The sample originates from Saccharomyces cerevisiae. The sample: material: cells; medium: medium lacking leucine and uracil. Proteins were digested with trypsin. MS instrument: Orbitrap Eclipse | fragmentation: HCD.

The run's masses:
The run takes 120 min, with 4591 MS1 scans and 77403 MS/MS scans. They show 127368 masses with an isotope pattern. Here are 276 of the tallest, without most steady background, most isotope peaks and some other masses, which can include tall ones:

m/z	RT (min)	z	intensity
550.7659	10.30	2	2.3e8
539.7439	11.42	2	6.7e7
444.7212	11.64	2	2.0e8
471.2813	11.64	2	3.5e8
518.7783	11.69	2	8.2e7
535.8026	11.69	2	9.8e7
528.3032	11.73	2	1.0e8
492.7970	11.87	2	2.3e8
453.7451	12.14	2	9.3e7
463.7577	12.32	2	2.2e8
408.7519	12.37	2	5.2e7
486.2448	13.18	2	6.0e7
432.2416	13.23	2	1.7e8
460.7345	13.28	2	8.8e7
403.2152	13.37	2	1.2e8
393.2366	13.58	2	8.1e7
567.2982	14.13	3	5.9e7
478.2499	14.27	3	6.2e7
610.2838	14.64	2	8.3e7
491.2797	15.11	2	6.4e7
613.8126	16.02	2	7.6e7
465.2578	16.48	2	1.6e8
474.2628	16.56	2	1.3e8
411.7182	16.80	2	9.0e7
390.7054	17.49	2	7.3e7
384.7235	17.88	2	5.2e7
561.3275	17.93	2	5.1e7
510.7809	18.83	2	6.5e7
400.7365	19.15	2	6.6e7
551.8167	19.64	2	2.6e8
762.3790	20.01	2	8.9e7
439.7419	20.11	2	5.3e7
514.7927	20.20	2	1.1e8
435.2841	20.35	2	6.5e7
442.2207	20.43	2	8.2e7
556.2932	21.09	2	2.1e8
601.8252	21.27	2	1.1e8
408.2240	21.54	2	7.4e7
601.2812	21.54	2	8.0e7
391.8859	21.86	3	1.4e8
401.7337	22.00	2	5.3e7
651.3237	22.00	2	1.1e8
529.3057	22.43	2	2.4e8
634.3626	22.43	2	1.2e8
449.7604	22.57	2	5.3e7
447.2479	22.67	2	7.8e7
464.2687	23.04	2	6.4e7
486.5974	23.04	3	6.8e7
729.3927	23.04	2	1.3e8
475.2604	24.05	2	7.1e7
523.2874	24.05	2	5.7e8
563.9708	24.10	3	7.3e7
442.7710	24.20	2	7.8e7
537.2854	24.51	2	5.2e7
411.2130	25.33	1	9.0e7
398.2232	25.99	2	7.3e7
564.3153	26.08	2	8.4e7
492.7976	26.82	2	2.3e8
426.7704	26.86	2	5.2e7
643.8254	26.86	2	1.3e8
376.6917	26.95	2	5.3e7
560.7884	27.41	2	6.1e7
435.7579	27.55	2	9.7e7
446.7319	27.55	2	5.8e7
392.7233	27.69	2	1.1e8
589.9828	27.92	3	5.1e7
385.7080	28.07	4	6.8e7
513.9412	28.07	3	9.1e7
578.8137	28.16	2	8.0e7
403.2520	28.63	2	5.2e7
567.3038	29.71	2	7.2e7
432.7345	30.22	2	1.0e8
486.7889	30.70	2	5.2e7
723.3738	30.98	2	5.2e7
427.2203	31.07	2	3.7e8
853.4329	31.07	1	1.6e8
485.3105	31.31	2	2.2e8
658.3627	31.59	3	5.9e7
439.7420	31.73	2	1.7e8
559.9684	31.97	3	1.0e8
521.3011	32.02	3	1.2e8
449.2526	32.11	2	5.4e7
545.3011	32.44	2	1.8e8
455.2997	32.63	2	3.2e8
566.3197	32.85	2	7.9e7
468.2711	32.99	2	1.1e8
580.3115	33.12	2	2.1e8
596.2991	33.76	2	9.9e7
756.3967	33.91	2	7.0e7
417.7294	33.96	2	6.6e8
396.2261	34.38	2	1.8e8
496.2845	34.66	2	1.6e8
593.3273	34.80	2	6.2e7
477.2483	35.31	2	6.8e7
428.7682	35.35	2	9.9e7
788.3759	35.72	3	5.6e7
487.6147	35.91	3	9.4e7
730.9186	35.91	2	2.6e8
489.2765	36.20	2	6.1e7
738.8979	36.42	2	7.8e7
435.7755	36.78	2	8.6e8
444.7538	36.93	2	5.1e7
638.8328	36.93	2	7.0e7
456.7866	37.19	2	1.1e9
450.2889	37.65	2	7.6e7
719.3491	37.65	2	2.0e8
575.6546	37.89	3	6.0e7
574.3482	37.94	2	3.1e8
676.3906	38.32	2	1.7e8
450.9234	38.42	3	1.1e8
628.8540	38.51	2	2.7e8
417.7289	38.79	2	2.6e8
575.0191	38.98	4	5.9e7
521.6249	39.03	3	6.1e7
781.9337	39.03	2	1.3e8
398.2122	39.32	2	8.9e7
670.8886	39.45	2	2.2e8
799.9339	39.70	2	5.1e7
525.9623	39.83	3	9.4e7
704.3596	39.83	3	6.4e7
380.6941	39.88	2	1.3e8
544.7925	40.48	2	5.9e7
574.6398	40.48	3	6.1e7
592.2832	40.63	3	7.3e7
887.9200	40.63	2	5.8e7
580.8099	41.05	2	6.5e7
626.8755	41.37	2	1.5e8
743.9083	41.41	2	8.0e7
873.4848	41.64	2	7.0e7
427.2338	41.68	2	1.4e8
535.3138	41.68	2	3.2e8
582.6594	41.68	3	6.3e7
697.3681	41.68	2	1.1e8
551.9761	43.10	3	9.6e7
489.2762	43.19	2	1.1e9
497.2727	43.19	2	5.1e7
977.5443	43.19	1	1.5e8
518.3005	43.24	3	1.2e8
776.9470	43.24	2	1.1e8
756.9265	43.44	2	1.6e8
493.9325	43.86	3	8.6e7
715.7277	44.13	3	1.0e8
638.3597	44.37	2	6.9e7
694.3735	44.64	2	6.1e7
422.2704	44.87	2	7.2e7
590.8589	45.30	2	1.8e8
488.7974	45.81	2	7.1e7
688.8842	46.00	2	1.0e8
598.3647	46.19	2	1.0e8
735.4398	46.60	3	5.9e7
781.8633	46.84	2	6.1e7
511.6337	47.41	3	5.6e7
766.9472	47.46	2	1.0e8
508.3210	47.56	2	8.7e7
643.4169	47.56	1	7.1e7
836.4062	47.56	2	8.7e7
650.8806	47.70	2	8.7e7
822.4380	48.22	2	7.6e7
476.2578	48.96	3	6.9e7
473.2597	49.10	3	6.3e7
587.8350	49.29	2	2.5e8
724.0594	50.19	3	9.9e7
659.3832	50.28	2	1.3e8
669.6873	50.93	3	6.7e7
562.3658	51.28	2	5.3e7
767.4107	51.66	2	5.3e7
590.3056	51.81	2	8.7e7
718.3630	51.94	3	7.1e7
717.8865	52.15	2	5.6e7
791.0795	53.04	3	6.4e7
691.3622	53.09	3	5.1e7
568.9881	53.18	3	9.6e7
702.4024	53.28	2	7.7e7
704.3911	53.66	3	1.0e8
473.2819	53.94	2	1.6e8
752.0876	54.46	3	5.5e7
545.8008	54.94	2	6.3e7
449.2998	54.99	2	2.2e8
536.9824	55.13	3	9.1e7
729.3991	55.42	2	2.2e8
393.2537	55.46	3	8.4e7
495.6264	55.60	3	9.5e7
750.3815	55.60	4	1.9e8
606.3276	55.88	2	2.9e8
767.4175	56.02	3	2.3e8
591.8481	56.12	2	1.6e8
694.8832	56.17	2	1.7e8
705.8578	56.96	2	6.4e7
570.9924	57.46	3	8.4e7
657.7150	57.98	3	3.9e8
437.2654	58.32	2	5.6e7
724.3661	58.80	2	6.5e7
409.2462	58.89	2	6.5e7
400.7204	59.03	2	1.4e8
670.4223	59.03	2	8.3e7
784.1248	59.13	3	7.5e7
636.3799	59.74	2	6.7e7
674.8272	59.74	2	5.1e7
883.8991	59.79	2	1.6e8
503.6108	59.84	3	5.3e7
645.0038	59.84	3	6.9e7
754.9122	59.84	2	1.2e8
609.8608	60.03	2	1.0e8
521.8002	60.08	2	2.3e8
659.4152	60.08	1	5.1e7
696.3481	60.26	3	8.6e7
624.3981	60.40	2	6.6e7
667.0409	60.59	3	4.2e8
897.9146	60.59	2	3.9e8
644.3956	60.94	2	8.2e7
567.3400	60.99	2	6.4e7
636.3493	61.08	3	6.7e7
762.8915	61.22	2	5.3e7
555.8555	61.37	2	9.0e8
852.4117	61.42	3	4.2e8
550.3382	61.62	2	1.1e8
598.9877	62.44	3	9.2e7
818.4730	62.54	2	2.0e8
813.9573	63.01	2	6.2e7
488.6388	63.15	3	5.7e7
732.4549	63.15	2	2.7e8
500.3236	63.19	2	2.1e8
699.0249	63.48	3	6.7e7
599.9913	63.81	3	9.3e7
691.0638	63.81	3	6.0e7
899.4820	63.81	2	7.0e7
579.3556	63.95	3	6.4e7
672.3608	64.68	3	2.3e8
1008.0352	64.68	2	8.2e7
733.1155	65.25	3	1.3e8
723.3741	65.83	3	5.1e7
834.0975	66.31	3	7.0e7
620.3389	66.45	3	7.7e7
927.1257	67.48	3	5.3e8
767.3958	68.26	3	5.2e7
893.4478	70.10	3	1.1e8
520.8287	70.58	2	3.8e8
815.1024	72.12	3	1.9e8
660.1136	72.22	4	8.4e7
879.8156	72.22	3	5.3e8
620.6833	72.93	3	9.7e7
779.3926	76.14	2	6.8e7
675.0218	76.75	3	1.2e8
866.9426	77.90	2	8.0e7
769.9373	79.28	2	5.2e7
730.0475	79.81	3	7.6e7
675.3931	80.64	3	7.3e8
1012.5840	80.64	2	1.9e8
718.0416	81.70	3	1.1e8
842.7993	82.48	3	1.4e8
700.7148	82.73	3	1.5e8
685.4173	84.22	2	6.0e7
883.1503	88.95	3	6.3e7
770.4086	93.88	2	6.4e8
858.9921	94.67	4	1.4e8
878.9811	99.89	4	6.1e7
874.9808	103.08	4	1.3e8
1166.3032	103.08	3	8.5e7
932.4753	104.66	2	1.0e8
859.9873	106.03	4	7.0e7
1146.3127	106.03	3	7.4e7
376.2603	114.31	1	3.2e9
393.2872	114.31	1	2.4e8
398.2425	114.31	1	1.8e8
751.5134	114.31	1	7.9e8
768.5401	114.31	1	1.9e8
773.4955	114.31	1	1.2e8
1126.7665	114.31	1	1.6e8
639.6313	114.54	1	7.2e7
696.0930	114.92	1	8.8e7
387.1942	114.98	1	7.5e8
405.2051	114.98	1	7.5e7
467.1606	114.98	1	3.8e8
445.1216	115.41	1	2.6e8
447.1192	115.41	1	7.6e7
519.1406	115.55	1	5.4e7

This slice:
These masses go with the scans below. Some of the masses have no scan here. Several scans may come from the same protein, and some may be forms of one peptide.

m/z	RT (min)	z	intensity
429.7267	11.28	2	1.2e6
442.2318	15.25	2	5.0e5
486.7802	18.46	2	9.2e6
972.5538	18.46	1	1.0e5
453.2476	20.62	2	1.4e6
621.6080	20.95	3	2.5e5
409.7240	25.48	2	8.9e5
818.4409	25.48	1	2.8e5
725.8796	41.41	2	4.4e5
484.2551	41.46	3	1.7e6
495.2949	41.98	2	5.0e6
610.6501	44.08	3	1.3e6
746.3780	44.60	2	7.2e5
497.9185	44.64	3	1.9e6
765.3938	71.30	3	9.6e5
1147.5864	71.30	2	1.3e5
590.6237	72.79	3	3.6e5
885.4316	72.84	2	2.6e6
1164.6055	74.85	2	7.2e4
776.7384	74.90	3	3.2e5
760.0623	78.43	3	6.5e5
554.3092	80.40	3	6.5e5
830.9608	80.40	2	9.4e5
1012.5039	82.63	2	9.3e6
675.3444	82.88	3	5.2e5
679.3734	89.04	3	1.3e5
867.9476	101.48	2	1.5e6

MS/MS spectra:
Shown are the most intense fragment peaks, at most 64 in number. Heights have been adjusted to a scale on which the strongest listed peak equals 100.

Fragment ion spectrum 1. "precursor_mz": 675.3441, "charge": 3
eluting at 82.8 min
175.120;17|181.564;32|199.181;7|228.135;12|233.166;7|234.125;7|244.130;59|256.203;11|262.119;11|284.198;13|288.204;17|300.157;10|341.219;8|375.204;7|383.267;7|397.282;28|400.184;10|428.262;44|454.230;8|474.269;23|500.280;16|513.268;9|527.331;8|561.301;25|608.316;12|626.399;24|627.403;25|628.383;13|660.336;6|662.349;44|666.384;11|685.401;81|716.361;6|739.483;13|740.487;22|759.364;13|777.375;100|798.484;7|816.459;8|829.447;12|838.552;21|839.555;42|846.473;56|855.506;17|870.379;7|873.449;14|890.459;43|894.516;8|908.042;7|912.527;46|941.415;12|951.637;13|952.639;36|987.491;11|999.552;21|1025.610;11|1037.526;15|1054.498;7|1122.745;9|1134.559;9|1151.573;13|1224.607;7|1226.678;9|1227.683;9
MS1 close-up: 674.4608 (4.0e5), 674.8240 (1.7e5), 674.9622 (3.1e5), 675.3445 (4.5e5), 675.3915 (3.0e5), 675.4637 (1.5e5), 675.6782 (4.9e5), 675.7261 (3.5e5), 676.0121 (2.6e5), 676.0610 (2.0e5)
Peptide call: GDGK[+42.0106]LFNVNFLDTSGEIR - 98%
Fragment assignments: y(1) at 175.120, y(2) at 288.204, internal GEI at 300.157, internal GK[+42.0106]L at 341.219, internal LFN at 375.204, b(4) at 400.184, y(4) at 474.269, b(5) at 513.268, y(5) at 561.301, b(6) at 660.336, y(6) at 662.349, y(7)-H2O at 759.364, y(7) at 777.375, b(8) at 873.449, y(8) at 890.459, b(9) at 987.491, y(9) at 1037.526, b(10) at 1134.559, y(10) at 1151.573

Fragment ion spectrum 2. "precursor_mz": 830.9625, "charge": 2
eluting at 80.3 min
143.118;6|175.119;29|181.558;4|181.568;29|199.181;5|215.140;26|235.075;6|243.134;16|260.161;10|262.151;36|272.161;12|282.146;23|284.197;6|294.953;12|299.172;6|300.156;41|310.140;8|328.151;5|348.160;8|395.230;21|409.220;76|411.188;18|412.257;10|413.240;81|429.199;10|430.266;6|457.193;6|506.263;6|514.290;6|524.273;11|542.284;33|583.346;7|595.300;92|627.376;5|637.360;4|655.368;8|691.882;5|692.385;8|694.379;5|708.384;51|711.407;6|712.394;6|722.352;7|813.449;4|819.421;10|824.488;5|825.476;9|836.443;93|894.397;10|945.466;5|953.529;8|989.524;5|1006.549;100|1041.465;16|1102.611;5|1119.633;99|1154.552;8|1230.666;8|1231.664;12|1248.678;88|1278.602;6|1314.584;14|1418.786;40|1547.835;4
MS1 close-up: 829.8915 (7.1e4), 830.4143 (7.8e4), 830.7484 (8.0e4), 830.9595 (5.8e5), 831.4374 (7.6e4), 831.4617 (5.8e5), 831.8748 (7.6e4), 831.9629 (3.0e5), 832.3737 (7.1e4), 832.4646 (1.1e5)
Peptide call: LEK[+42.0106]ELK[+42.0106]QLWFSR - 90%
Fragment assignments: K(ac) immonium at 143.118, y(1) at 175.119, a(2) at 215.140, b(2) at 243.134, y(2) at 262.151, internal EK[+42.0106]-CO at 272.161, internal EK[+42.0106]-H2O at 282.146, internal LK[+42.0106] at 284.197, internal K[+42.0106]Q at 299.172, internal EK[+42.0106] at 300.156, b(3)-H2O at 395.230, y(3) at 409.220, internal EK[+42.0106]E-H2O at 411.188, internal LK[+42.0106]Q at 412.257, b(3) at 413.240, internal EK[+42.0106]E at 429.199, a(4) at 514.290, b(4)-H2O at 524.273, b(4) at 542.284, internal K[+42.0106]ELK[+42.0106] at 583.346, y(4) at 595.300, a(5) at 627.376, b(5)-H2O at 637.360, b(5) at 655.368, y(5) at 708.384, y(6)-NH3 at 819.421, b(6) at 825.476, y(6) at 836.443, b(7) at 953.529, y(7)-NH3 at 989.524, y(7) at 1006.549, y(8)-NH3 at 1102.611, y(8) at 1119.633, y(9)-H2O at 1230.666, y(9)-H2O iso1 at 1231.664, y(9) at 1248.678, y(10) at 1418.786, y(11) at 1547.835

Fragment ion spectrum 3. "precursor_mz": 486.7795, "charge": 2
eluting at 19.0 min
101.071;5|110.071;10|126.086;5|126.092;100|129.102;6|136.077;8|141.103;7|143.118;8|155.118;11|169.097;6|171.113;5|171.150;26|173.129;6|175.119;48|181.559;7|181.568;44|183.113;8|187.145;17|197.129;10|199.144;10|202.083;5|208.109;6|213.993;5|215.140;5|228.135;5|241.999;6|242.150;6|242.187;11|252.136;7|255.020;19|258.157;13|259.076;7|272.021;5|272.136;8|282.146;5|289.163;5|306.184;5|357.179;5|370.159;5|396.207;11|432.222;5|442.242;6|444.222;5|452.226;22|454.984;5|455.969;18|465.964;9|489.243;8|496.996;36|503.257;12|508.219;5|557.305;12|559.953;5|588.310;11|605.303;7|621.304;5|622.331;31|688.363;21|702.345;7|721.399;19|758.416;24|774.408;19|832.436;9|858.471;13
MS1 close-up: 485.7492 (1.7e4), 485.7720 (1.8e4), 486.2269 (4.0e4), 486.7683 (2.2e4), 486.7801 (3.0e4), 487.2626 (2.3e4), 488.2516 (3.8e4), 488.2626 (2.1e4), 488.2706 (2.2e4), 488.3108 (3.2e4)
Peptide call: TIK[+42.0106]VGQER - 99%
Fragment assignments: Q immonium at 101.071, K(ac)-NH3 immonium at 126.092, K(ac) immonium at 143.118, y(1) at 175.119, a(2) at 187.145, b(2)-H2O at 197.129, b(2) at 215.140, y(3) at 432.222, y(4) at 489.243, y(5) at 588.310, y(6) at 758.416

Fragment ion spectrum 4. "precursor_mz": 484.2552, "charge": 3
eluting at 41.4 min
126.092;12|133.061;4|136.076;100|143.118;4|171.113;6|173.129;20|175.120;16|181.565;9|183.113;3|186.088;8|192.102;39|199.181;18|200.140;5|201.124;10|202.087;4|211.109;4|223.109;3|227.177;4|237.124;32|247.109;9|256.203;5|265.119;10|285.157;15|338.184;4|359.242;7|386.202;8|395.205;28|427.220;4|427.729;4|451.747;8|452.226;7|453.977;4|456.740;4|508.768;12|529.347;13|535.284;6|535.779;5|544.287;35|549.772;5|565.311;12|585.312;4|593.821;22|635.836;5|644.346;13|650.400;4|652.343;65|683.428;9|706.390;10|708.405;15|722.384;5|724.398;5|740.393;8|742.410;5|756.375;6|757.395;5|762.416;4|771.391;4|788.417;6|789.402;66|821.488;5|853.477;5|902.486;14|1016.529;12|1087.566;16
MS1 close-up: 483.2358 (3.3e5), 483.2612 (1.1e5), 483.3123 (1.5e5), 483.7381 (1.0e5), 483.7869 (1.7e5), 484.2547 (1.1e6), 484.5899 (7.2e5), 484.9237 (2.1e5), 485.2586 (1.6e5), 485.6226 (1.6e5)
Peptide call: YTVANLHSLNYR - 99%
Fragment assignments: Y immonium at 136.076, internal VA-CO at 143.118, internal VA at 171.113, internal TV-CO at 173.129, y(1) at 175.120, internal TV-H2O at 183.113, internal AN at 186.088, internal TV at 201.124, a(2) at 237.124, b(2)-H2O at 247.109, b(2) at 265.119, internal VAN at 285.157, y(2) at 338.184, y(6)-H2O^2+ at 386.202, y(6)^2+ at 395.205, y(7)^2+ at 451.747, y(3) at 452.226, y(8)^2+ at 508.768, y(9)-H2O^2+ at 535.284, y(9)-NH3^2+ at 535.779, y(9)^2+ at 544.287, y(4) at 565.311, y(10)-NH3^2+ at 585.312, y(10)^2+ at 593.821, y(11)-NH3^2+ at 635.836, y(11)^2+ at 644.346, y(5) at 652.343, y(6)-H2O at 771.391, y(6) at 789.402, y(7) at 902.486, y(8) at 1016.529, y(9) at 1087.566

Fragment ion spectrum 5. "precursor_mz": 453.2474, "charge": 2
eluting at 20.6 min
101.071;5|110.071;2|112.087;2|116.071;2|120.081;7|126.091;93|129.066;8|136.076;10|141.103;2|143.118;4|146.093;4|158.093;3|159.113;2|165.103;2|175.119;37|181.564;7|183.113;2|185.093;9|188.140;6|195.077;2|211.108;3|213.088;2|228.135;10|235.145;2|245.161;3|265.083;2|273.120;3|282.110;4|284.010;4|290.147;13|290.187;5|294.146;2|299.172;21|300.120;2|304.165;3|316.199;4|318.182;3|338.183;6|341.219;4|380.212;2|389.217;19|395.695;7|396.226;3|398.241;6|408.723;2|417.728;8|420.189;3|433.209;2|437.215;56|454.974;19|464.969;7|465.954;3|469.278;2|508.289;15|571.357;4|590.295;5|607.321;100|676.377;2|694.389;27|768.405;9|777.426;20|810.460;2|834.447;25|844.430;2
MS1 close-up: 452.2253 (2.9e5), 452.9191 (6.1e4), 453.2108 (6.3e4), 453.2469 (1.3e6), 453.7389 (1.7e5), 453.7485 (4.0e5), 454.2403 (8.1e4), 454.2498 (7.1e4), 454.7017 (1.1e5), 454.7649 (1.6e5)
Peptide call: AGK[+42.0106]K[+42.0106]FDR - 90%
Fragment assignments: a(2) at 101.071, R-NH3 immonium at 112.087, F immonium at 120.081, K(ac)-NH3 immonium at 126.091, b(2) at 129.066, K(ac) immonium at 143.118, y(1)-NH3 at 158.093, y(1) at 175.119, internal GK[+42.0106] at 228.135, b(4)^2+ at 235.145, y(2)-NH3 at 273.120, y(2) at 290.147, internal K[+42.0106]F-CO at 290.187, b(3) at 299.172, y(4)^2+ at 304.165, internal K[+42.0106]F at 318.182, internal K[+42.0106]K[+42.0106] at 341.219, y(5)-H2O^2+ at 380.212, y(5)^2+ at 389.217, internal GK[+42.0106]K[+42.0106] at 398.241, y(6)-H2O^2+ at 408.723, y(6)^2+ at 417.728, y(3)-NH3 at 420.189, internal K[+42.0106]FD at 433.209, y(3) at 437.215, b(4) at 469.278, y(4)-NH3 at 590.295, y(4) at 607.321, y(5) at 777.426, y(6) at 834.447

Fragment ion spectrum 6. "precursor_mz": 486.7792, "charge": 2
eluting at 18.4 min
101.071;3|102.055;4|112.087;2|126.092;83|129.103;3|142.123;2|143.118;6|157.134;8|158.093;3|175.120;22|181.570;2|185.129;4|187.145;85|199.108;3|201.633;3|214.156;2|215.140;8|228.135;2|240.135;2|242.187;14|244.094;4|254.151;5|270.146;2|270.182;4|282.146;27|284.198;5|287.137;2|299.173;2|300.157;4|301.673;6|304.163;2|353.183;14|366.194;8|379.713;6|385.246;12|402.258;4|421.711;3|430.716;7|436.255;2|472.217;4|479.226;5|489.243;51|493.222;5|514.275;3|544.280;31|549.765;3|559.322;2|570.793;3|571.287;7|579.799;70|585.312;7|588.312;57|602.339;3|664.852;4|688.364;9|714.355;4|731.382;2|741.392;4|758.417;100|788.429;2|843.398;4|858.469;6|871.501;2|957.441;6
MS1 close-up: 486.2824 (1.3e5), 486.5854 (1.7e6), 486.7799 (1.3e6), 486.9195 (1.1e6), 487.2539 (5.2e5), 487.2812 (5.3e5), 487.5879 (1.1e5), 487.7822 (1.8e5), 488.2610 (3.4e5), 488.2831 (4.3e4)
The same precursor as scan 3. Recurring here: that scan's b(2), y(1), y(4), y(5) and y(6).
Peptide call: TIK[+42.0106]VGQER - 99%
Fragment assignments: Q immonium at 101.071, E immonium at 102.055, R-NH3 immonium at 112.087, K(ac)-NH3 immonium at 126.092, K(ac) immonium at 143.118, y(1)-NH3 at 158.093, y(1) at 175.120, a(2) at 187.145, b(2) at 215.140, internal K[+42.0106]V-CO at 242.187, internal K[+42.0106]V at 270.182, internal IK[+42.0106] at 284.198, y(2)-NH3 at 287.137, y(2) at 304.163, y(6)^2+ at 379.713, b(3) at 385.246, y(7)^2+ at 436.255, y(4)-NH3 at 472.217, y(4) at 489.243, y(5)-NH3 at 571.287, y(5) at 588.312, y(6)-NH3 at 741.392, y(6) at 758.417, y(7) at 871.501

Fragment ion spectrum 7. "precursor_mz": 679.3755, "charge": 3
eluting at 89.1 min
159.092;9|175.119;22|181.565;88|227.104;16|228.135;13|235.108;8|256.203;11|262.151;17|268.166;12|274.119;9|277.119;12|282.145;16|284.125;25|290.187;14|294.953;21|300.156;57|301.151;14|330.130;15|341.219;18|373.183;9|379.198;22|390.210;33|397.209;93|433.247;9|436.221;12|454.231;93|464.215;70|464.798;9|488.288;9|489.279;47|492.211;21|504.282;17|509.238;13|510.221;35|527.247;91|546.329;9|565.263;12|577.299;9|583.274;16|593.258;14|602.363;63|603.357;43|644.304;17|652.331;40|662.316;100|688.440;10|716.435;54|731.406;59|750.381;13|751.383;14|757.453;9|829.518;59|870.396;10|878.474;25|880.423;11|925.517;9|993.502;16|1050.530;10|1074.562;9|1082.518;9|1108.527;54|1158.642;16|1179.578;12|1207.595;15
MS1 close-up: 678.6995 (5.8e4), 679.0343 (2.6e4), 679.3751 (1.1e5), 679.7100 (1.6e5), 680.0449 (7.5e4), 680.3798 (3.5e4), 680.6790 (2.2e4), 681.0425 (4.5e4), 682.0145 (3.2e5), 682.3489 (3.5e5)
Peptide call: K[+42.0106]K[+42.0106]YVLLVDDFELVQSR - 85%; else anything else - 15%
Fragment assignments: y(1) at 175.119, y(2) at 262.151, internal VDD at 330.130, b(2) at 341.219, y(3)-NH3 at 373.183, y(3) at 390.210, internal K[+42.0106]YV at 433.247, b(7)^2+ at 464.798, y(4) at 489.279, b(3) at 504.282, internal K[+42.0106]YVL at 546.329, y(5) at 602.363, y(11)-NH3^2+ at 652.331, a(5) at 688.440, b(5) at 716.435, y(6) at 731.406, b(6) at 829.518, y(7) at 878.474, y(8) at 993.502, y(9) at 1108.527, b(9) at 1158.642, y(10) at 1207.595

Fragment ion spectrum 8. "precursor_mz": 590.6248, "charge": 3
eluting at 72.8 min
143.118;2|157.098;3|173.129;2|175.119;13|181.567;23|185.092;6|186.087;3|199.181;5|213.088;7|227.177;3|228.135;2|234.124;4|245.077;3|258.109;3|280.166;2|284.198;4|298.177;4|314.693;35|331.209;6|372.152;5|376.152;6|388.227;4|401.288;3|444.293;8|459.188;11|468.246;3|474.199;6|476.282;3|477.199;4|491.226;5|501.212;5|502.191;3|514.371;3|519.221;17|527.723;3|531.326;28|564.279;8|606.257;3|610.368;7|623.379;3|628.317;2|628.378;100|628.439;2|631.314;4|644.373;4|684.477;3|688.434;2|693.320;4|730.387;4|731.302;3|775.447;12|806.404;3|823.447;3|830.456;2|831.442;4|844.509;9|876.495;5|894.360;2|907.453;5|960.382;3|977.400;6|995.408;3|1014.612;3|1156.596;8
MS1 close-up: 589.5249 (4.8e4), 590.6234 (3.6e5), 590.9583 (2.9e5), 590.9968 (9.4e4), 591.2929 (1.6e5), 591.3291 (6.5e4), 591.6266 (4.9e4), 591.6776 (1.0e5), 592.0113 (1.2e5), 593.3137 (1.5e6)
Peptide call: AGENFPDYTFPSIVGR - 99%
Fragment assignments: internal VG at 157.098, y(1) at 175.119, internal PS at 185.092, internal PD at 213.088, b(3) at 258.109, internal PSI-H2O at 280.166, internal PSI at 298.177, y(6)^2+ at 314.693, y(3) at 331.209, b(4) at 372.152, internal PDY at 376.152, y(7)^2+ at 388.227, y(4) at 444.293, internal NFPD at 474.199, internal PDYT at 477.199, a(5) at 491.226, b(5)-H2O at 501.212, b(5)-NH3 at 502.191, b(5) at 519.221, y(5) at 531.326, y(6)-H2O at 610.368, y(6) at 628.378, b(7) at 731.302, y(7) at 775.447, y(8) at 876.495, b(8) at 894.360, b(9)-H2O at 977.400, b(9) at 995.408

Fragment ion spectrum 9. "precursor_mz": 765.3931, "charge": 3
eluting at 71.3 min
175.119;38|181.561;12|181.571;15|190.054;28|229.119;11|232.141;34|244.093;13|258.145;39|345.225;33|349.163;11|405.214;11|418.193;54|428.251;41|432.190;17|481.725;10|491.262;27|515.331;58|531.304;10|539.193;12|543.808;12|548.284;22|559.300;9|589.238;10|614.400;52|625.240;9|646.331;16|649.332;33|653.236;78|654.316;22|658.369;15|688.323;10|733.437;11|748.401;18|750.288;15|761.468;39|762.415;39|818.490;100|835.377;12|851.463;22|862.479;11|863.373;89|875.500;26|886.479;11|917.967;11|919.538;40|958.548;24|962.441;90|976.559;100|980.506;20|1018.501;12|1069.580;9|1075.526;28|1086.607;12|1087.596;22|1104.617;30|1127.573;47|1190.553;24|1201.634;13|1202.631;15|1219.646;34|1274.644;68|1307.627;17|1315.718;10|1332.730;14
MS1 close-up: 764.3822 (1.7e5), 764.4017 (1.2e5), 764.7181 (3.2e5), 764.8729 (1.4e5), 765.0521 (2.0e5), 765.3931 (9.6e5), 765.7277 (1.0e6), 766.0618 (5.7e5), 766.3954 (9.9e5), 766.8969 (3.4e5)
Peptide call: [+42.0106]-M[+15.9949]DPHNPIVLDQGTGFVK[+42.0106]IGR - 99%
Fragment assignments: y(1) at 175.119, b(1) at 190.054, internal LD at 229.119, y(2) at 232.141, internal DQ at 244.093, y(3) at 345.225, internal PHN at 349.163, internal TGFV at 405.214, b(7)^2+ at 432.190, b(8)^2+ at 481.725, y(4) at 515.331, b(4) at 539.193, y(10)-H2O^2+ at 543.808, internal PHNPI at 559.300, b(5)-CH4SO at 589.238, y(5) at 614.400, a(5) at 625.240, b(5) at 653.236, internal PHNPIV at 658.369, b(12)^2+ at 688.323, b(6) at 750.288, y(6) at 761.468, y(7) at 818.490, a(7) at 835.377, b(7) at 863.373, y(8) at 919.538, y(9)-H2O at 958.548, b(8) at 962.441, y(9) at 976.559, b(9) at 1075.526, y(10)-H2O at 1086.607, y(10)-NH3 at 1087.596, y(10) at 1104.617, b(10) at 1190.553, y(11)-H2O at 1201.634, y(11)-H2O iso1 at 1202.631, y(11) at 1219.646, y(12) at 1332.730

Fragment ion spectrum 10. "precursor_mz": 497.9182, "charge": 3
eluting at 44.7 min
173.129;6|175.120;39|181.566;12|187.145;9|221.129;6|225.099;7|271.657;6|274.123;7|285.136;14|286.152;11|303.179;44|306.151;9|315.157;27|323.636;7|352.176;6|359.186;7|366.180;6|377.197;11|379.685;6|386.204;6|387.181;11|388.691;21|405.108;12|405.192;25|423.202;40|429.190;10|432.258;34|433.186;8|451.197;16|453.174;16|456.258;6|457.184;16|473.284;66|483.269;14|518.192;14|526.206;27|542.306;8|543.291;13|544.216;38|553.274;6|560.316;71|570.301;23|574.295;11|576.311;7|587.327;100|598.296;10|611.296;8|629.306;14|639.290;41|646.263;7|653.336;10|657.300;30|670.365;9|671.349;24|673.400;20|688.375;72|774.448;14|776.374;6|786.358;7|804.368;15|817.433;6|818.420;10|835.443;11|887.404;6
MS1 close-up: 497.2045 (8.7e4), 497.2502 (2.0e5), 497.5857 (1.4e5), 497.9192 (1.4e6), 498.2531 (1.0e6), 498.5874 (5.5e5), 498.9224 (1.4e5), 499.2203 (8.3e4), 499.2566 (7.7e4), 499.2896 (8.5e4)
Peptide call: GDFHSIFTNK[+42.0106]QR - 99%
Fragment assignments: y(1) at 175.120, internal HS at 225.099, internal FH at 285.136, y(2)-NH3 at 286.152, y(2) at 303.179, internal TNK[+42.0106] at 386.204, a(4) at 429.190, y(3)-NH3 at 456.258, b(4) at 457.184, y(3) at 473.284, b(5)-H2O at 526.206, b(5) at 544.216, y(4)-NH3 at 570.301, y(4) at 587.327, a(6) at 629.306, b(6)-H2O at 639.290, b(6) at 657.300, y(5)-H2O at 670.365, y(5)-NH3 at 671.349, y(5) at 688.375, a(7) at 776.374, b(7)-H2O at 786.358, b(7) at 804.368, y(6)-H2O at 817.433, y(6)-NH3 at 818.420, y(6) at 835.443, b(8)-H2O at 887.404

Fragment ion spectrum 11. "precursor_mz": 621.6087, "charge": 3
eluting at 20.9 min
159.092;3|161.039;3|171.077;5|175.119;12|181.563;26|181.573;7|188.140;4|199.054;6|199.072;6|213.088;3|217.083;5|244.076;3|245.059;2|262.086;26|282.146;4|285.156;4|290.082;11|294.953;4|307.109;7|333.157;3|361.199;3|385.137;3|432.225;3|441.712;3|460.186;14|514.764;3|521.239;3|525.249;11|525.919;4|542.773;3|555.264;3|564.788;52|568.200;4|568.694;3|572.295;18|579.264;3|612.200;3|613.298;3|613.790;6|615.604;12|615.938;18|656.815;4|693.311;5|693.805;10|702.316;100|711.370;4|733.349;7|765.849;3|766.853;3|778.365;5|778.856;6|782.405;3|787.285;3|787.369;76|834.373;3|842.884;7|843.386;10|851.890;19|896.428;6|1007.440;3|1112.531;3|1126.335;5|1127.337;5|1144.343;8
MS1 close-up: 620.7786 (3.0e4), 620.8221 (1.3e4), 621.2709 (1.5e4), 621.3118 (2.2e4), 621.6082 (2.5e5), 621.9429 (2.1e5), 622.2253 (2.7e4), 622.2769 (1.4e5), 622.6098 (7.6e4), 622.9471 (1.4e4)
Peptide call: C[+57.0215]EK[+42.0106]C[+57.0215]DTNNARPNWR - 99%
Fragment assignments: W immonium at 159.092, y(1) at 175.119, internal DT-H2O at 199.072, internal DT at 217.083, a(2) at 262.086, b(2) at 290.082, y(2) at 361.199, b(3) at 460.186, y(12)^3+ at 525.249, y(4)-NH3 at 555.264, y(9)^2+ at 564.788, y(4) at 572.295, y(10)-H2O^2+ at 613.298, y(10)-NH3^2+ at 613.790, p-H2O^3+ at 615.604, p-H2O^3+ iso1 at 615.938, y(11)-H2O^2+ at 693.311, y(11)-NH3^2+ at 693.805, y(11)^2+ at 702.316, y(5)-NH3 at 711.370, y(12)-H2O^2+ at 778.365, y(12)-NH3^2+ at 778.856, y(6)-NH3 at 782.405, y(12)^2+ at 787.369, y(13)-H2O^2+ at 842.884, y(13)-H2O^2+ iso1 at 843.386, y(13)^2+ at 851.890

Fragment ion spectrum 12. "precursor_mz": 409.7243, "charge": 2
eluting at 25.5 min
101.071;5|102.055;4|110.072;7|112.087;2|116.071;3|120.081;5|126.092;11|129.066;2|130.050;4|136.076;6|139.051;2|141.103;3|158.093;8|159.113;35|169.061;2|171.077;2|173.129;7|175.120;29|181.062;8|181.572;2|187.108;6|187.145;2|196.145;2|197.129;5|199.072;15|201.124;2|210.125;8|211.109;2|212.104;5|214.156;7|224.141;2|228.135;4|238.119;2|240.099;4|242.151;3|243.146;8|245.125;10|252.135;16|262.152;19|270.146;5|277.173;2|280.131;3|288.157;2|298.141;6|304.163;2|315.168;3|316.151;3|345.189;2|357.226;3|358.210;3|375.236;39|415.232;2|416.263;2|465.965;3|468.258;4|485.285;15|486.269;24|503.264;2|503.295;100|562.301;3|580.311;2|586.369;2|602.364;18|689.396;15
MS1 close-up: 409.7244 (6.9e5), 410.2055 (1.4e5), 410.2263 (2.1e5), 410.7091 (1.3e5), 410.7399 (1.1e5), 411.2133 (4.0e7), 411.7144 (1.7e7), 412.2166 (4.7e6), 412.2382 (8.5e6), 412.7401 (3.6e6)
Peptide call: [+42.0106]-SSVQLSR - 99%
Fragment assignments: Q immonium at 101.071, a(1) at 102.055, R-NH3 immonium at 112.087, b(1) at 130.050, y(1)-NH3 at 158.093, internal SV-CO at 159.113, internal LS-CO at 173.129, y(1) at 175.120, internal SV at 187.108, b(2)-H2O at 199.072, internal LS at 201.124, internal QL-CO at 214.156, internal VQ at 228.135, internal QL at 242.151, y(4)-H2O^2+ at 243.146, y(2)-NH3 at 245.125, y(2) at 262.152, a(3) at 288.157, b(3)-H2O at 298.141, internal SVQ at 315.168, b(3) at 316.151, y(3)-H2O at 357.226, y(3)-NH3 at 358.210, y(3) at 375.236, y(4)-H2O at 485.285, y(4)-NH3 at 486.269, y(4) at 503.295, y(5) at 602.364, y(6) at 689.396

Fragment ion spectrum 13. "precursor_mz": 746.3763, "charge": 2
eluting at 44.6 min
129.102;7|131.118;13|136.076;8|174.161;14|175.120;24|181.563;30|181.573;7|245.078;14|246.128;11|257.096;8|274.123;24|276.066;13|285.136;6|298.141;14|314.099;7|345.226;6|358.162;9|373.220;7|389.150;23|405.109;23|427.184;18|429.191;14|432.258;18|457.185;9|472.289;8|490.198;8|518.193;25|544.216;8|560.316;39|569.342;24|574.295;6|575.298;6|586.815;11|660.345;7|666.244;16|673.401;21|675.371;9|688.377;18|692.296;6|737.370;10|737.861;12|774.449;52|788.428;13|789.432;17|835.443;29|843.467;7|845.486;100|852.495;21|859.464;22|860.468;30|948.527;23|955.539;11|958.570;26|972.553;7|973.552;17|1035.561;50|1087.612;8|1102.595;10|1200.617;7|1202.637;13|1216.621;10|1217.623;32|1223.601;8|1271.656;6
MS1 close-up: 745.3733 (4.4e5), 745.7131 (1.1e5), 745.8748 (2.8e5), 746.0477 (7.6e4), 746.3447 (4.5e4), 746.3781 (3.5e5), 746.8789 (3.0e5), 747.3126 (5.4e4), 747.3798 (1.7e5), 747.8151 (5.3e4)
Same neutral mass as scan 10, in a different charge state and at about the same time. The peaks in common include scan 10's b(4), b(5), y(1), y(5) and y(6).
Peptide call: GDFHSIFTNK[+42.0106]QR - 99%
Fragment assignments: y(1) at 175.120, a(4) at 429.191, b(4) at 457.185, b(5) at 544.216, y(9)^2+ at 586.815, y(10)^2+ at 660.345, y(5) at 688.377, p-H2O^2+ at 737.370, p-NH3^2+ at 737.861, y(6) at 835.443, y(7) at 948.527, y(8) at 1035.561

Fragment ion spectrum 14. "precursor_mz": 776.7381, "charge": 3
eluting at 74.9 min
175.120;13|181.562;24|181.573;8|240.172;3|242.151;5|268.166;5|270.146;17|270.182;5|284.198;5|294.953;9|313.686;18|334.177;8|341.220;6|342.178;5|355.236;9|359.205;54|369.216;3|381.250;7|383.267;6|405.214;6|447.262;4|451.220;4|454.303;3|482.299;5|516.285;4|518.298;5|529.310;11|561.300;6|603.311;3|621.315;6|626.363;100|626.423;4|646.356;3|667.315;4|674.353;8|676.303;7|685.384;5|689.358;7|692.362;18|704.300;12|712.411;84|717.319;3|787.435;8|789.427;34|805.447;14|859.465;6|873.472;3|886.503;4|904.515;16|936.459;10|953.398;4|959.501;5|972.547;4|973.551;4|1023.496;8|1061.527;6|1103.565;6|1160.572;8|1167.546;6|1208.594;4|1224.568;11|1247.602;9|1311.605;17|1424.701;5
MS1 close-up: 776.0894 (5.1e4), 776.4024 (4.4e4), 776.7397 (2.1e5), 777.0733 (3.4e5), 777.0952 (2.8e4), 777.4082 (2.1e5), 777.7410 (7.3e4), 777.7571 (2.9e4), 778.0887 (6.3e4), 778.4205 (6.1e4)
Peptide call: SSLYK[+42.0106]AIVLSGGSSM[+15.9949]YPGLPSR - 99%
Fragment assignments: y(1) at 175.120, internal K[+42.0106]A at 242.151, internal PGL at 268.166, b(3)-H2O at 270.146, internal AIV at 284.198, y(6)^2+ at 313.686, internal YK[+42.0106] at 334.177, y(3)-NH3 at 342.178, internal K[+42.0106]AI at 355.236, y(3) at 359.205, internal YK[+42.0106]A at 405.214, internal LYK[+42.0106] at 447.262, b(4) at 451.220, internal K[+42.0106]AIV at 454.303, internal LYK[+42.0106]A at 518.298, y(5) at 529.310, b(5)-H2O at 603.311, y(6) at 626.363, b(6)-H2O at 674.353, b(6) at 692.362, b(7)-H2O at 787.435, y(7) at 789.427, b(7) at 805.447, b(8)-H2O at 886.503, b(8) at 904.515, y(8) at 936.459, y(9)-CH4SO at 959.501, y(9) at 1023.496, y(12)-CH4SO at 1160.572, y(11) at 1167.546, y(12) at 1224.568, y(13)-CH4SO at 1247.602, y(13) at 1311.605

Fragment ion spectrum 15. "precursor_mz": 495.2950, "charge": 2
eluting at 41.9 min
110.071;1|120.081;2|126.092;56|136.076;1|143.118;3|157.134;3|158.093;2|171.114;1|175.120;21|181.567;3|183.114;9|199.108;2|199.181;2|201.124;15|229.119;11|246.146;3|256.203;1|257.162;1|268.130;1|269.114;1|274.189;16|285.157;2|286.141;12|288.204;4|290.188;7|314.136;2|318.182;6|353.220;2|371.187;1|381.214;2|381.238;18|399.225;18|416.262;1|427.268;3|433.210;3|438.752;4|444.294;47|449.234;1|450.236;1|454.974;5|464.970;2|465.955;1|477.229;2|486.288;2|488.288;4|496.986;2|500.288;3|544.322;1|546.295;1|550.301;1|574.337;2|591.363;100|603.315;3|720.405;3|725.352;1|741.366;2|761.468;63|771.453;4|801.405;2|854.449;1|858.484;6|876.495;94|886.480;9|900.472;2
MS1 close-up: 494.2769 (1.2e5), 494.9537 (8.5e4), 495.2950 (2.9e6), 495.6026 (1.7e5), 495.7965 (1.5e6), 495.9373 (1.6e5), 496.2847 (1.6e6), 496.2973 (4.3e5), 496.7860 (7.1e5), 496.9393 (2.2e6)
Peptide call: LDK[+42.0106]FK[+42.0106]VR - 90%
Fragment assignments: F immonium at 120.081, K(ac)-NH3 immonium at 126.092, K(ac) immonium at 143.118, y(1)-NH3 at 158.093, y(1) at 175.120, a(2) at 201.124, b(2) at 229.119, y(2)-NH3 at 257.162, y(2) at 274.189, internal DK[+42.0106] at 286.141, internal K[+42.0106]F-CO at 290.188, internal K[+42.0106]F at 318.182, b(3)-H2O at 381.214, y(5)^2+ at 381.238, b(3) at 399.225, y(3)-NH3 at 427.268, internal DK[+42.0106]F at 433.210, y(6)^2+ at 438.752, y(3) at 444.294, p-H2O^2+ at 486.288, internal K[+42.0106]FK[+42.0106] at 488.288, b(4) at 546.295, y(4)-NH3 at 574.337, y(4) at 591.363, internal DK[+42.0106]FK[+42.0106] at 603.315, y(5) at 761.468, y(6)-H2O at 858.484, y(6) at 876.495

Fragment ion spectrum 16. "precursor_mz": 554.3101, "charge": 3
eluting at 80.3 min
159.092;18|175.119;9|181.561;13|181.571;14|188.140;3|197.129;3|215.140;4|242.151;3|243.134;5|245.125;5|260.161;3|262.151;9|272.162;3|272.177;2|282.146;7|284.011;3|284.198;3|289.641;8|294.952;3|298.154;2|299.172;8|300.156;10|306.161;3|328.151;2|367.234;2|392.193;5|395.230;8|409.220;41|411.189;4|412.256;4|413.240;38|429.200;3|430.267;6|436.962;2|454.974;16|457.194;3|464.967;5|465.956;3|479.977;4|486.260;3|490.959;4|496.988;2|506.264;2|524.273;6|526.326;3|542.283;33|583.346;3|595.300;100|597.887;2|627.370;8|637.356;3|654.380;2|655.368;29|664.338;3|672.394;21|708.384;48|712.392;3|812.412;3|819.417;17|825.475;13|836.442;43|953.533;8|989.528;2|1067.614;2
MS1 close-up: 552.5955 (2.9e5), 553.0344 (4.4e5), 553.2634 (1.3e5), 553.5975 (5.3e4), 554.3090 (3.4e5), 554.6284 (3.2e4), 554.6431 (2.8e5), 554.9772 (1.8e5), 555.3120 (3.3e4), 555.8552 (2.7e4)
Same neutral mass as scan 2, at another charge and at about the same time. Recurring here: scan 2's b(6), b(7), y(1), y(2), y(3), y(4), y(5) and y(6).
Peptide call: LEK[+42.0106]ELK[+42.0106]QLWFSR - 90%
Fragment assignments: W immonium at 159.092, y(1) at 175.119, a(2) at 215.140, internal QL at 242.151, b(2) at 243.134, y(2)-NH3 at 245.125, y(2) at 262.151, internal EK[+42.0106]-CO at 272.162, internal EK[+42.0106]-H2O at 282.146, internal LK[+42.0106] at 284.198, y(4)-NH3^2+ at 289.641, y(4)^2+ at 298.154, internal K[+42.0106]Q at 299.172, internal EK[+42.0106] at 300.156, y(3)-NH3 at 392.193, b(3)-H2O at 395.230, y(3) at 409.220, internal EK[+42.0106]E-H2O at 411.189, internal LK[+42.0106]Q at 412.256, b(3) at 413.240, internal EK[+42.0106]E at 429.200, b(4)-H2O at 524.273, b(4) at 542.283, internal K[+42.0106]ELK[+42.0106] at 583.346, y(4) at 595.300, a(5) at 627.370, b(5)-H2O at 637.356, b(5) at 655.368, y(5) at 708.384, y(6)-NH3 at 819.417, b(6) at 825.475, y(6) at 836.442, b(7) at 953.533, y(7)-NH3 at 989.528

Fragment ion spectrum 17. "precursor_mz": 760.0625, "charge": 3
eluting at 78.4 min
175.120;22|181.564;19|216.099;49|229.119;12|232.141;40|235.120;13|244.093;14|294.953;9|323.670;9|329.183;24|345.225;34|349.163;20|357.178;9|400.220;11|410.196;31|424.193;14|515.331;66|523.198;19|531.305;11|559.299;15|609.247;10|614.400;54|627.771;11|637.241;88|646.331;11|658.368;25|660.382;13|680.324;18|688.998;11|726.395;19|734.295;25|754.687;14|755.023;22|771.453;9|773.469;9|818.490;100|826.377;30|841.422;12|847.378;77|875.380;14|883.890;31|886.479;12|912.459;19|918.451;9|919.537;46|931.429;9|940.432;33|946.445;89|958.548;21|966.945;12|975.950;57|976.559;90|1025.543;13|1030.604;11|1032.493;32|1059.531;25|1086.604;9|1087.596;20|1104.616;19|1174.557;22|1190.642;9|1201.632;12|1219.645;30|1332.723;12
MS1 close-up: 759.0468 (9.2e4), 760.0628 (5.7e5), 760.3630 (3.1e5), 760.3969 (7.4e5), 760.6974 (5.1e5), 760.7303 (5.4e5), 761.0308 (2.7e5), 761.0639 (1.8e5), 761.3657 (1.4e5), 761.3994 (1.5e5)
Compared with scan 9, this peptide measures about 15.99 Da lighter. The peaks in common include scan 9's y(4), y(5), y(7), y(8), y(9), y(10), y(11) and y(12). Moved by the same mass, divided by the ion's charge: scan 9's b(4) to 523.198, b(5) to 637.241, b(6) to 734.295, b(7) to 847.378, b(7)^2+ to 424.193.
Peptide call: [+42.0106]-MDPHNPIVLDQGTGFVK[+42.0106]IGR - 99%
Fragment assignments: y(1) at 175.120, internal GTG at 216.099, internal LD at 229.119, y(2) at 232.141, internal PH at 235.120, internal DQ at 244.093, y(3) at 345.225, internal PHN at 349.163, internal LDQ at 357.178, b(7)^2+ at 424.193, y(4) at 515.331, b(4) at 523.198, internal PHNPI at 559.299, a(5) at 609.247, y(5) at 614.400, b(5) at 637.241, internal PHNPIV at 658.368, b(12)^2+ at 680.324, b(6) at 734.295, y(7) at 818.490, b(7) at 847.378, a(8) at 918.451, y(8) at 919.537, b(8) at 946.445, y(9)-H2O at 958.548, y(9) at 976.559, b(9) at 1059.531, y(10)-H2O at 1086.604, y(10)-NH3 at 1087.596, y(10) at 1104.616, b(10) at 1174.557, y(11)-H2O at 1201.632, y(11) at 1219.645, y(12) at 1332.723

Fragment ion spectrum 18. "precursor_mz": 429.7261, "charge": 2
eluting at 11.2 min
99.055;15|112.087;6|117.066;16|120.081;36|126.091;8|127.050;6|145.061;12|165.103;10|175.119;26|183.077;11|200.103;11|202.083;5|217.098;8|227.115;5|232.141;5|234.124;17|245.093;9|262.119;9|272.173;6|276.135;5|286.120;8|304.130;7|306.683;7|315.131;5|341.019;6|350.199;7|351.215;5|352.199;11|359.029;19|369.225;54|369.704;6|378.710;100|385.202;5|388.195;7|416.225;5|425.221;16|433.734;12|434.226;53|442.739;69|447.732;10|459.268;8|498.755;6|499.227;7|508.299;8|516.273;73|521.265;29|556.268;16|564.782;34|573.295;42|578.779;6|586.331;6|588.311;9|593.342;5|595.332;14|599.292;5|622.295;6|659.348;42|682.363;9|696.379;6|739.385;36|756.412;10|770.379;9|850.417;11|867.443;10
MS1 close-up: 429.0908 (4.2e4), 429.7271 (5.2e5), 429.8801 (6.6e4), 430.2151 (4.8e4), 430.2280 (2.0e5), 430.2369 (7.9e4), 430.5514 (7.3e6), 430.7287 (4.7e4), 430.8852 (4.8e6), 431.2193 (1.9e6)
Peptide call: AQAENLGR - 90%
Fragment assignments: R-NH3 immonium at 112.087, y(1) at 175.119, b(2)-NH3 at 183.077, b(2) at 200.103, y(2) at 232.141, y(7)-H2O^2+ at 385.202, y(4) at 459.268, y(5) at 588.311, y(6) at 659.348, y(7)-NH3 at 770.379

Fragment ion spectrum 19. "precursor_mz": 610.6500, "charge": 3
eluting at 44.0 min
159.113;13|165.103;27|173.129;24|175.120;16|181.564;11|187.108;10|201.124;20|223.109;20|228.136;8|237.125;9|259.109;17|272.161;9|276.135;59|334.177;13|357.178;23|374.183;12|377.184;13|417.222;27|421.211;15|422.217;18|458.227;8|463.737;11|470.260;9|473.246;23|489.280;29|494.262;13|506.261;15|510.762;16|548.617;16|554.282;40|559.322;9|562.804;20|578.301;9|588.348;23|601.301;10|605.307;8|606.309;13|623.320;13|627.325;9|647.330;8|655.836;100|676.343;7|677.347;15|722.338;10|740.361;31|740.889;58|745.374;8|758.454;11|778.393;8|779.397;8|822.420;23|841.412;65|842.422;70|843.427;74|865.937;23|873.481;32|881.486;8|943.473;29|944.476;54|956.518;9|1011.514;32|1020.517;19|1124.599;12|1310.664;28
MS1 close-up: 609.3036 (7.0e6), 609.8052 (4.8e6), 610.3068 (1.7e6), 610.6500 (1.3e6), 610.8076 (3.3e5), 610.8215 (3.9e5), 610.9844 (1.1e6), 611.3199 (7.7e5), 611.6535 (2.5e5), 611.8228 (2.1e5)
Peptide call: VSYK[+42.0106]GEIK[+42.0106]TWHNQR - 90%
Fragment assignments: a(2) at 159.113, y(1) at 175.120, b(2) at 187.108, internal K[+42.0106]GE at 357.178, y(3) at 417.222, y(6)^2+ at 421.211, internal K[+42.0106]GEI at 470.260, y(11)^3+ at 494.262, y(7)^2+ at 506.261, y(12)^3+ at 548.617, y(4) at 554.282, y(8)^2+ at 562.804, y(9)^2+ at 627.325, y(10)^2+ at 655.836, y(5) at 740.361, y(11)^2+ at 740.889, y(12)^2+ at 822.420, y(6) at 841.412, y(6) iso1 at 842.422, y(6) iso2 at 843.427, y(13)^2+ at 865.937, y(7) at 1011.514, y(8) at 1124.599, y(10) at 1310.664

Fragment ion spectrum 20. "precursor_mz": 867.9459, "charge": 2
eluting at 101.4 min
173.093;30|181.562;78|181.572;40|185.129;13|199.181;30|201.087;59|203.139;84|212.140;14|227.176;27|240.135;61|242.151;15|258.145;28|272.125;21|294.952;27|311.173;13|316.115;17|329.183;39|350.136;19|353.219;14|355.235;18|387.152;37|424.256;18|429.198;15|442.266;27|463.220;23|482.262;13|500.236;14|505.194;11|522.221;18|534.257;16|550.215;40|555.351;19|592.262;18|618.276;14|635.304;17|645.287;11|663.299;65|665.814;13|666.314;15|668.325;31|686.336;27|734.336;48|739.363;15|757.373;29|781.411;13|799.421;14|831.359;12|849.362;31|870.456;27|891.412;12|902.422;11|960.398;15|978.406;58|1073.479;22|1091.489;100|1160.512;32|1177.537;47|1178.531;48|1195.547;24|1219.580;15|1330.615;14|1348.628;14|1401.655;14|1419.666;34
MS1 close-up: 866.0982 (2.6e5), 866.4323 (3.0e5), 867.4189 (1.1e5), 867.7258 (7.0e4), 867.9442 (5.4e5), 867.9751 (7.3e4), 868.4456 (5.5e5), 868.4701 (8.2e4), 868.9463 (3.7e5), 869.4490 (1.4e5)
Peptide call: AEADYLADELSK[+42.0106]ALLA - 99%
Fragment assignments: a(2) at 173.093, y(2)-H2O at 185.129, internal LL-CO at 199.181, b(2) at 201.087, y(2) at 203.139, internal LL at 227.176, internal SK[+42.0106]-H2O at 240.135, internal K[+42.0106]A at 242.151, internal SK[+42.0106] at 258.145, b(3) at 272.125, internal SK[+42.0106]A-H2O at 311.173, internal EAD at 316.115, internal SK[+42.0106]A at 329.183, internal ADY at 350.136, internal K[+42.0106]AL at 355.235, b(4) at 387.152, internal LADE at 429.198, internal LSK[+42.0106]A at 442.266, internal ADYL at 463.220, a(5) at 522.221, b(5) at 550.215, a(6) at 635.304, b(6)-H2O at 645.287, b(6) at 663.299, b(12)-H2O^2+ at 665.814, b(12)-H2O^2+ iso1 at 666.314, b(7) at 734.336, b(8)-H2O at 831.359, b(8) at 849.362, b(9)-H2O at 960.398, b(9) at 978.406, b(10)-H2O at 1073.479, b(10) at 1091.489, b(11)-H2O at 1160.512, b(11) at 1178.531, b(12)-H2O at 1330.615, b(12) at 1348.628, b(13)-H2O at 1401.655, b(13) at 1419.666

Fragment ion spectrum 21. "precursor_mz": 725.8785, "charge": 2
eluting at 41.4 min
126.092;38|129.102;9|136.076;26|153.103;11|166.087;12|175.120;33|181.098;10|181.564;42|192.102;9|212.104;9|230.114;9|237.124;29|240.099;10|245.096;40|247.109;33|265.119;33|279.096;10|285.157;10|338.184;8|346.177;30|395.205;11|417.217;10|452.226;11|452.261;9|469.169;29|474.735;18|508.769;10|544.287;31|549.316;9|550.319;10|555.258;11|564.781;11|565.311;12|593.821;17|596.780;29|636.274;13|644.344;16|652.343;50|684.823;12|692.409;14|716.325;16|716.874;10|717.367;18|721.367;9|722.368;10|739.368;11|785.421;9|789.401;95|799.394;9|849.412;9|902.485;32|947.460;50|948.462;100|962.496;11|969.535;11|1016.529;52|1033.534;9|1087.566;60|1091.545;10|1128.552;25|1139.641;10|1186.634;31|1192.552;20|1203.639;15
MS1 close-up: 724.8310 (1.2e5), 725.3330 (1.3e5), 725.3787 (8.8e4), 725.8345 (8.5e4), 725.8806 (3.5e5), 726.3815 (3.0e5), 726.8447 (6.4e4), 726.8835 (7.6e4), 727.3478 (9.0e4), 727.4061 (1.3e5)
Same neutral mass as scan 4, in a different charge state and at about the same time. Shared peaks include scan 4's y(6)^2+, y(7), y(8), y(8)^2+, y(9), y(9)^2+, y(10)^2+ and y(11)^2+.
Peptide call: YTVANLHSLNYR - 99%
Fragment assignments: Y immonium at 136.076, y(1) at 175.120, a(2) at 237.124, b(2)-H2O at 247.109, b(2) at 265.119, internal VAN at 285.157, y(2) at 338.184, b(3)-H2O at 346.177, y(6)^2+ at 395.205, b(4)-H2O at 417.217, y(3) at 452.226, y(8)^2+ at 508.769, y(9)^2+ at 544.287, y(4) at 565.311, y(10)^2+ at 593.821, y(11)^2+ at 644.344, y(5) at 652.343, p-H2O^2+ at 716.874, p-NH3^2+ at 717.367, y(6) at 789.401, y(7) at 902.485, y(8) at 1016.529, y(9) at 1087.566, y(10) at 1186.634

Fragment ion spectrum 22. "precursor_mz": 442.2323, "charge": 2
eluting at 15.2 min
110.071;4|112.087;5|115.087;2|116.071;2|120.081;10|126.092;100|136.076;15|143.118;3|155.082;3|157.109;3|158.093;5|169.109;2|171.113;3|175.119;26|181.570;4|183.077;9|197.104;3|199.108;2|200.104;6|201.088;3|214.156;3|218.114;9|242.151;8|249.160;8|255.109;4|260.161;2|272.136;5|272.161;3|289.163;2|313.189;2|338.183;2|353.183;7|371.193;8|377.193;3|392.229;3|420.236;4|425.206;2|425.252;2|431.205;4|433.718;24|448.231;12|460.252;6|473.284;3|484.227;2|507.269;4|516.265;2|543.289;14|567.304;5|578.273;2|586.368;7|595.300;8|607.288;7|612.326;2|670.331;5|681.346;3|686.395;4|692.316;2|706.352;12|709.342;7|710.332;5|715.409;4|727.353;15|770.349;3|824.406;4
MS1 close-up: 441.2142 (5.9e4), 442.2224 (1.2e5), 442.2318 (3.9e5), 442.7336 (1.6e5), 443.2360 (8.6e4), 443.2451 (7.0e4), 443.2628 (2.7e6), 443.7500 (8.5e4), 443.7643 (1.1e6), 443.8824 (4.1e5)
Peptide call: RGYAFNR - 99%
Fragment assignments: R-NH3 immonium at 112.087, F immonium at 120.081, Y immonium at 136.076, y(1)-H2O at 157.109, y(1)-NH3 at 158.093, y(1) at 175.119, b(2)-NH3 at 197.104, y(2)-NH3 at 272.136, y(2) at 289.163, b(3) at 377.193, a(4) at 420.236, b(4)-NH3 at 431.205, p-NH3^2+ at 433.718, b(4) at 448.231, y(4) at 507.269, a(5) at 567.304, b(5)-NH3 at 578.273, b(5) at 595.300, y(5) at 670.331, a(6) at 681.346, b(6)-NH3 at 692.316, b(6) at 709.342, y(6)-NH3 at 710.332, y(6) at 727.353

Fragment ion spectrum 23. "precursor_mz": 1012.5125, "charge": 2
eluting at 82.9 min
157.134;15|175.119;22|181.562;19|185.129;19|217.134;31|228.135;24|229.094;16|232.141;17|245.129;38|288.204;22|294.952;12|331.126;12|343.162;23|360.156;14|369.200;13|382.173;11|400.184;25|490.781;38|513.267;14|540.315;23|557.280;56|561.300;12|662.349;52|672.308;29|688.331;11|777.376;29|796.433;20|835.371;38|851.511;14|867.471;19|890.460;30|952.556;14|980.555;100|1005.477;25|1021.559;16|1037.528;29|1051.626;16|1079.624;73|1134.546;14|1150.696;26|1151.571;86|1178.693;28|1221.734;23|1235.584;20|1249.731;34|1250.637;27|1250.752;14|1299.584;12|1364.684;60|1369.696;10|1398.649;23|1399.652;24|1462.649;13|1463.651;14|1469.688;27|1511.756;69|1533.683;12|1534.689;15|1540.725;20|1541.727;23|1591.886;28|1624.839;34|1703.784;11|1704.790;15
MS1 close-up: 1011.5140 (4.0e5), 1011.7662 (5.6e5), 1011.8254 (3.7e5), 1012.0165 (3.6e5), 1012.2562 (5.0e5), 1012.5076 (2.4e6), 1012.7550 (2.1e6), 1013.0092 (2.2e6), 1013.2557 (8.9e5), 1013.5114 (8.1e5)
Same neutral mass as scan 1, at another charge and at about the same time. Recurring here: that scan's y(1), y(2), y(5), y(6), y(7), y(8), y(9) and y(10).
Peptide call: GDGK[+42.0106]LFNVNFLDTSGEIR - 98%
Fragment assignments: y(1) at 175.119, y(2) at 288.204, internal DGK[+42.0106] at 343.162, b(4)-H2O at 382.173, b(4) at 400.184, b(5) at 513.267, y(5) at 561.300, y(6) at 662.349, y(7) at 777.376, y(8) at 890.460, y(9) at 1037.528, y(10) at 1151.571, y(11) at 1250.637, y(12) at 1364.684, y(13) at 1511.756, y(14) at 1624.839

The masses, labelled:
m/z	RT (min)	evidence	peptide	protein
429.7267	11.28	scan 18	AQAENLGR	RFA1
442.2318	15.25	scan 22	RGYAFNR	ARP2
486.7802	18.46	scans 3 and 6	TIK[+42.0106]VGQER	ARP2
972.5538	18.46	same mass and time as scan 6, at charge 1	TIK[+42.0106]VGQER	ARP2
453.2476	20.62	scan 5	AGK[+42.0106]K[+42.0106]FDR	RFA1 (or a close relative)
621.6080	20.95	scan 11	C[+57.0215]EK[+42.0106]C[+57.0215]DTNNARPNWR	RFA1
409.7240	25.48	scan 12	[+42.0106]-SSVQLSR	RFA1
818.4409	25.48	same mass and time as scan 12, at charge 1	[+42.0106]-SSVQLSR	RFA1
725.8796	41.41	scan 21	YTVANLHSLNYR	RFA1
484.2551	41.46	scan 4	YTVANLHSLNYR	RFA1
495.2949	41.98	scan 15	LDK[+42.0106]FK[+42.0106]VR	ARP2
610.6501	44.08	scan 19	VSYK[+42.0106]GEIK[+42.0106]TWHNQR	RFA1
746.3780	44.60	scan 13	GDFHSIFTNK[+42.0106]QR	RFA1
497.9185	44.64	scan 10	GDFHSIFTNK[+42.0106]QR	RFA1
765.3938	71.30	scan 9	[+42.0106]-M[+15.9949]DPHNPIVLDQGTGFVK[+42.0106]IGR	ARP2
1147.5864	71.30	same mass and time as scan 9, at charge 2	[+42.0106]-M[+15.9949]DPHNPIVLDQGTGFVK[+42.0106]IGR	ARP2
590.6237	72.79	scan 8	AGENFPDYTFPSIVGR	ARP2
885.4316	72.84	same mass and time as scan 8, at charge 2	AGENFPDYTFPSIVGR	ARP2
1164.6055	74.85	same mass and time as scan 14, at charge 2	SSLYK[+42.0106]AIVLSGGSSM[+15.9949]YPGLPSR	ARP2
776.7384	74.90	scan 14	SSLYK[+42.0106]AIVLSGGSSM[+15.9949]YPGLPSR	ARP2
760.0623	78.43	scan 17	[+42.0106]-MDPHNPIVLDQGTGFVK[+42.0106]IGR	ARP2
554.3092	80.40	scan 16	LEK[+42.0106]ELK[+42.0106]QLWFSR	ARP2
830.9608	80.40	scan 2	LEK[+42.0106]ELK[+42.0106]QLWFSR	ARP2
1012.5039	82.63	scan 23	GDGK[+42.0106]LFNVNFLDTSGEIR	RFA1
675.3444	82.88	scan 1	GDGK[+42.0106]LFNVNFLDTSGEIR	RFA1
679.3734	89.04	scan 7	K[+42.0106]K[+42.0106]YVLLVDDFELVQSR	RFA1
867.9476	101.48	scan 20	AEADYLADELSK[+42.0106]ALLA	RFA1

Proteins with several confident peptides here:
- Scans 1, 4, 5, 7, 10, 11, 12, 13, 18, 19, 20, 21 and 23: 10 peptides of Replication factor A protein 1 (RFA1, P22336). These scans cover residues 2-20, 94-109, 203-234, 336-342, 453-460, 505-518 and 594-621 of its 621 residues. 1 of the peptides could also come from a close relative.
- Scans 2, 3, 6, 8, 9, 14, 15, 16, 17 and 22: 7 peptides of Actin-related protein 2 (ARP2, P32381). These scans cover residues 1-36, 199-205, 250-257, 294-327 and 336-342 of its 391 residues.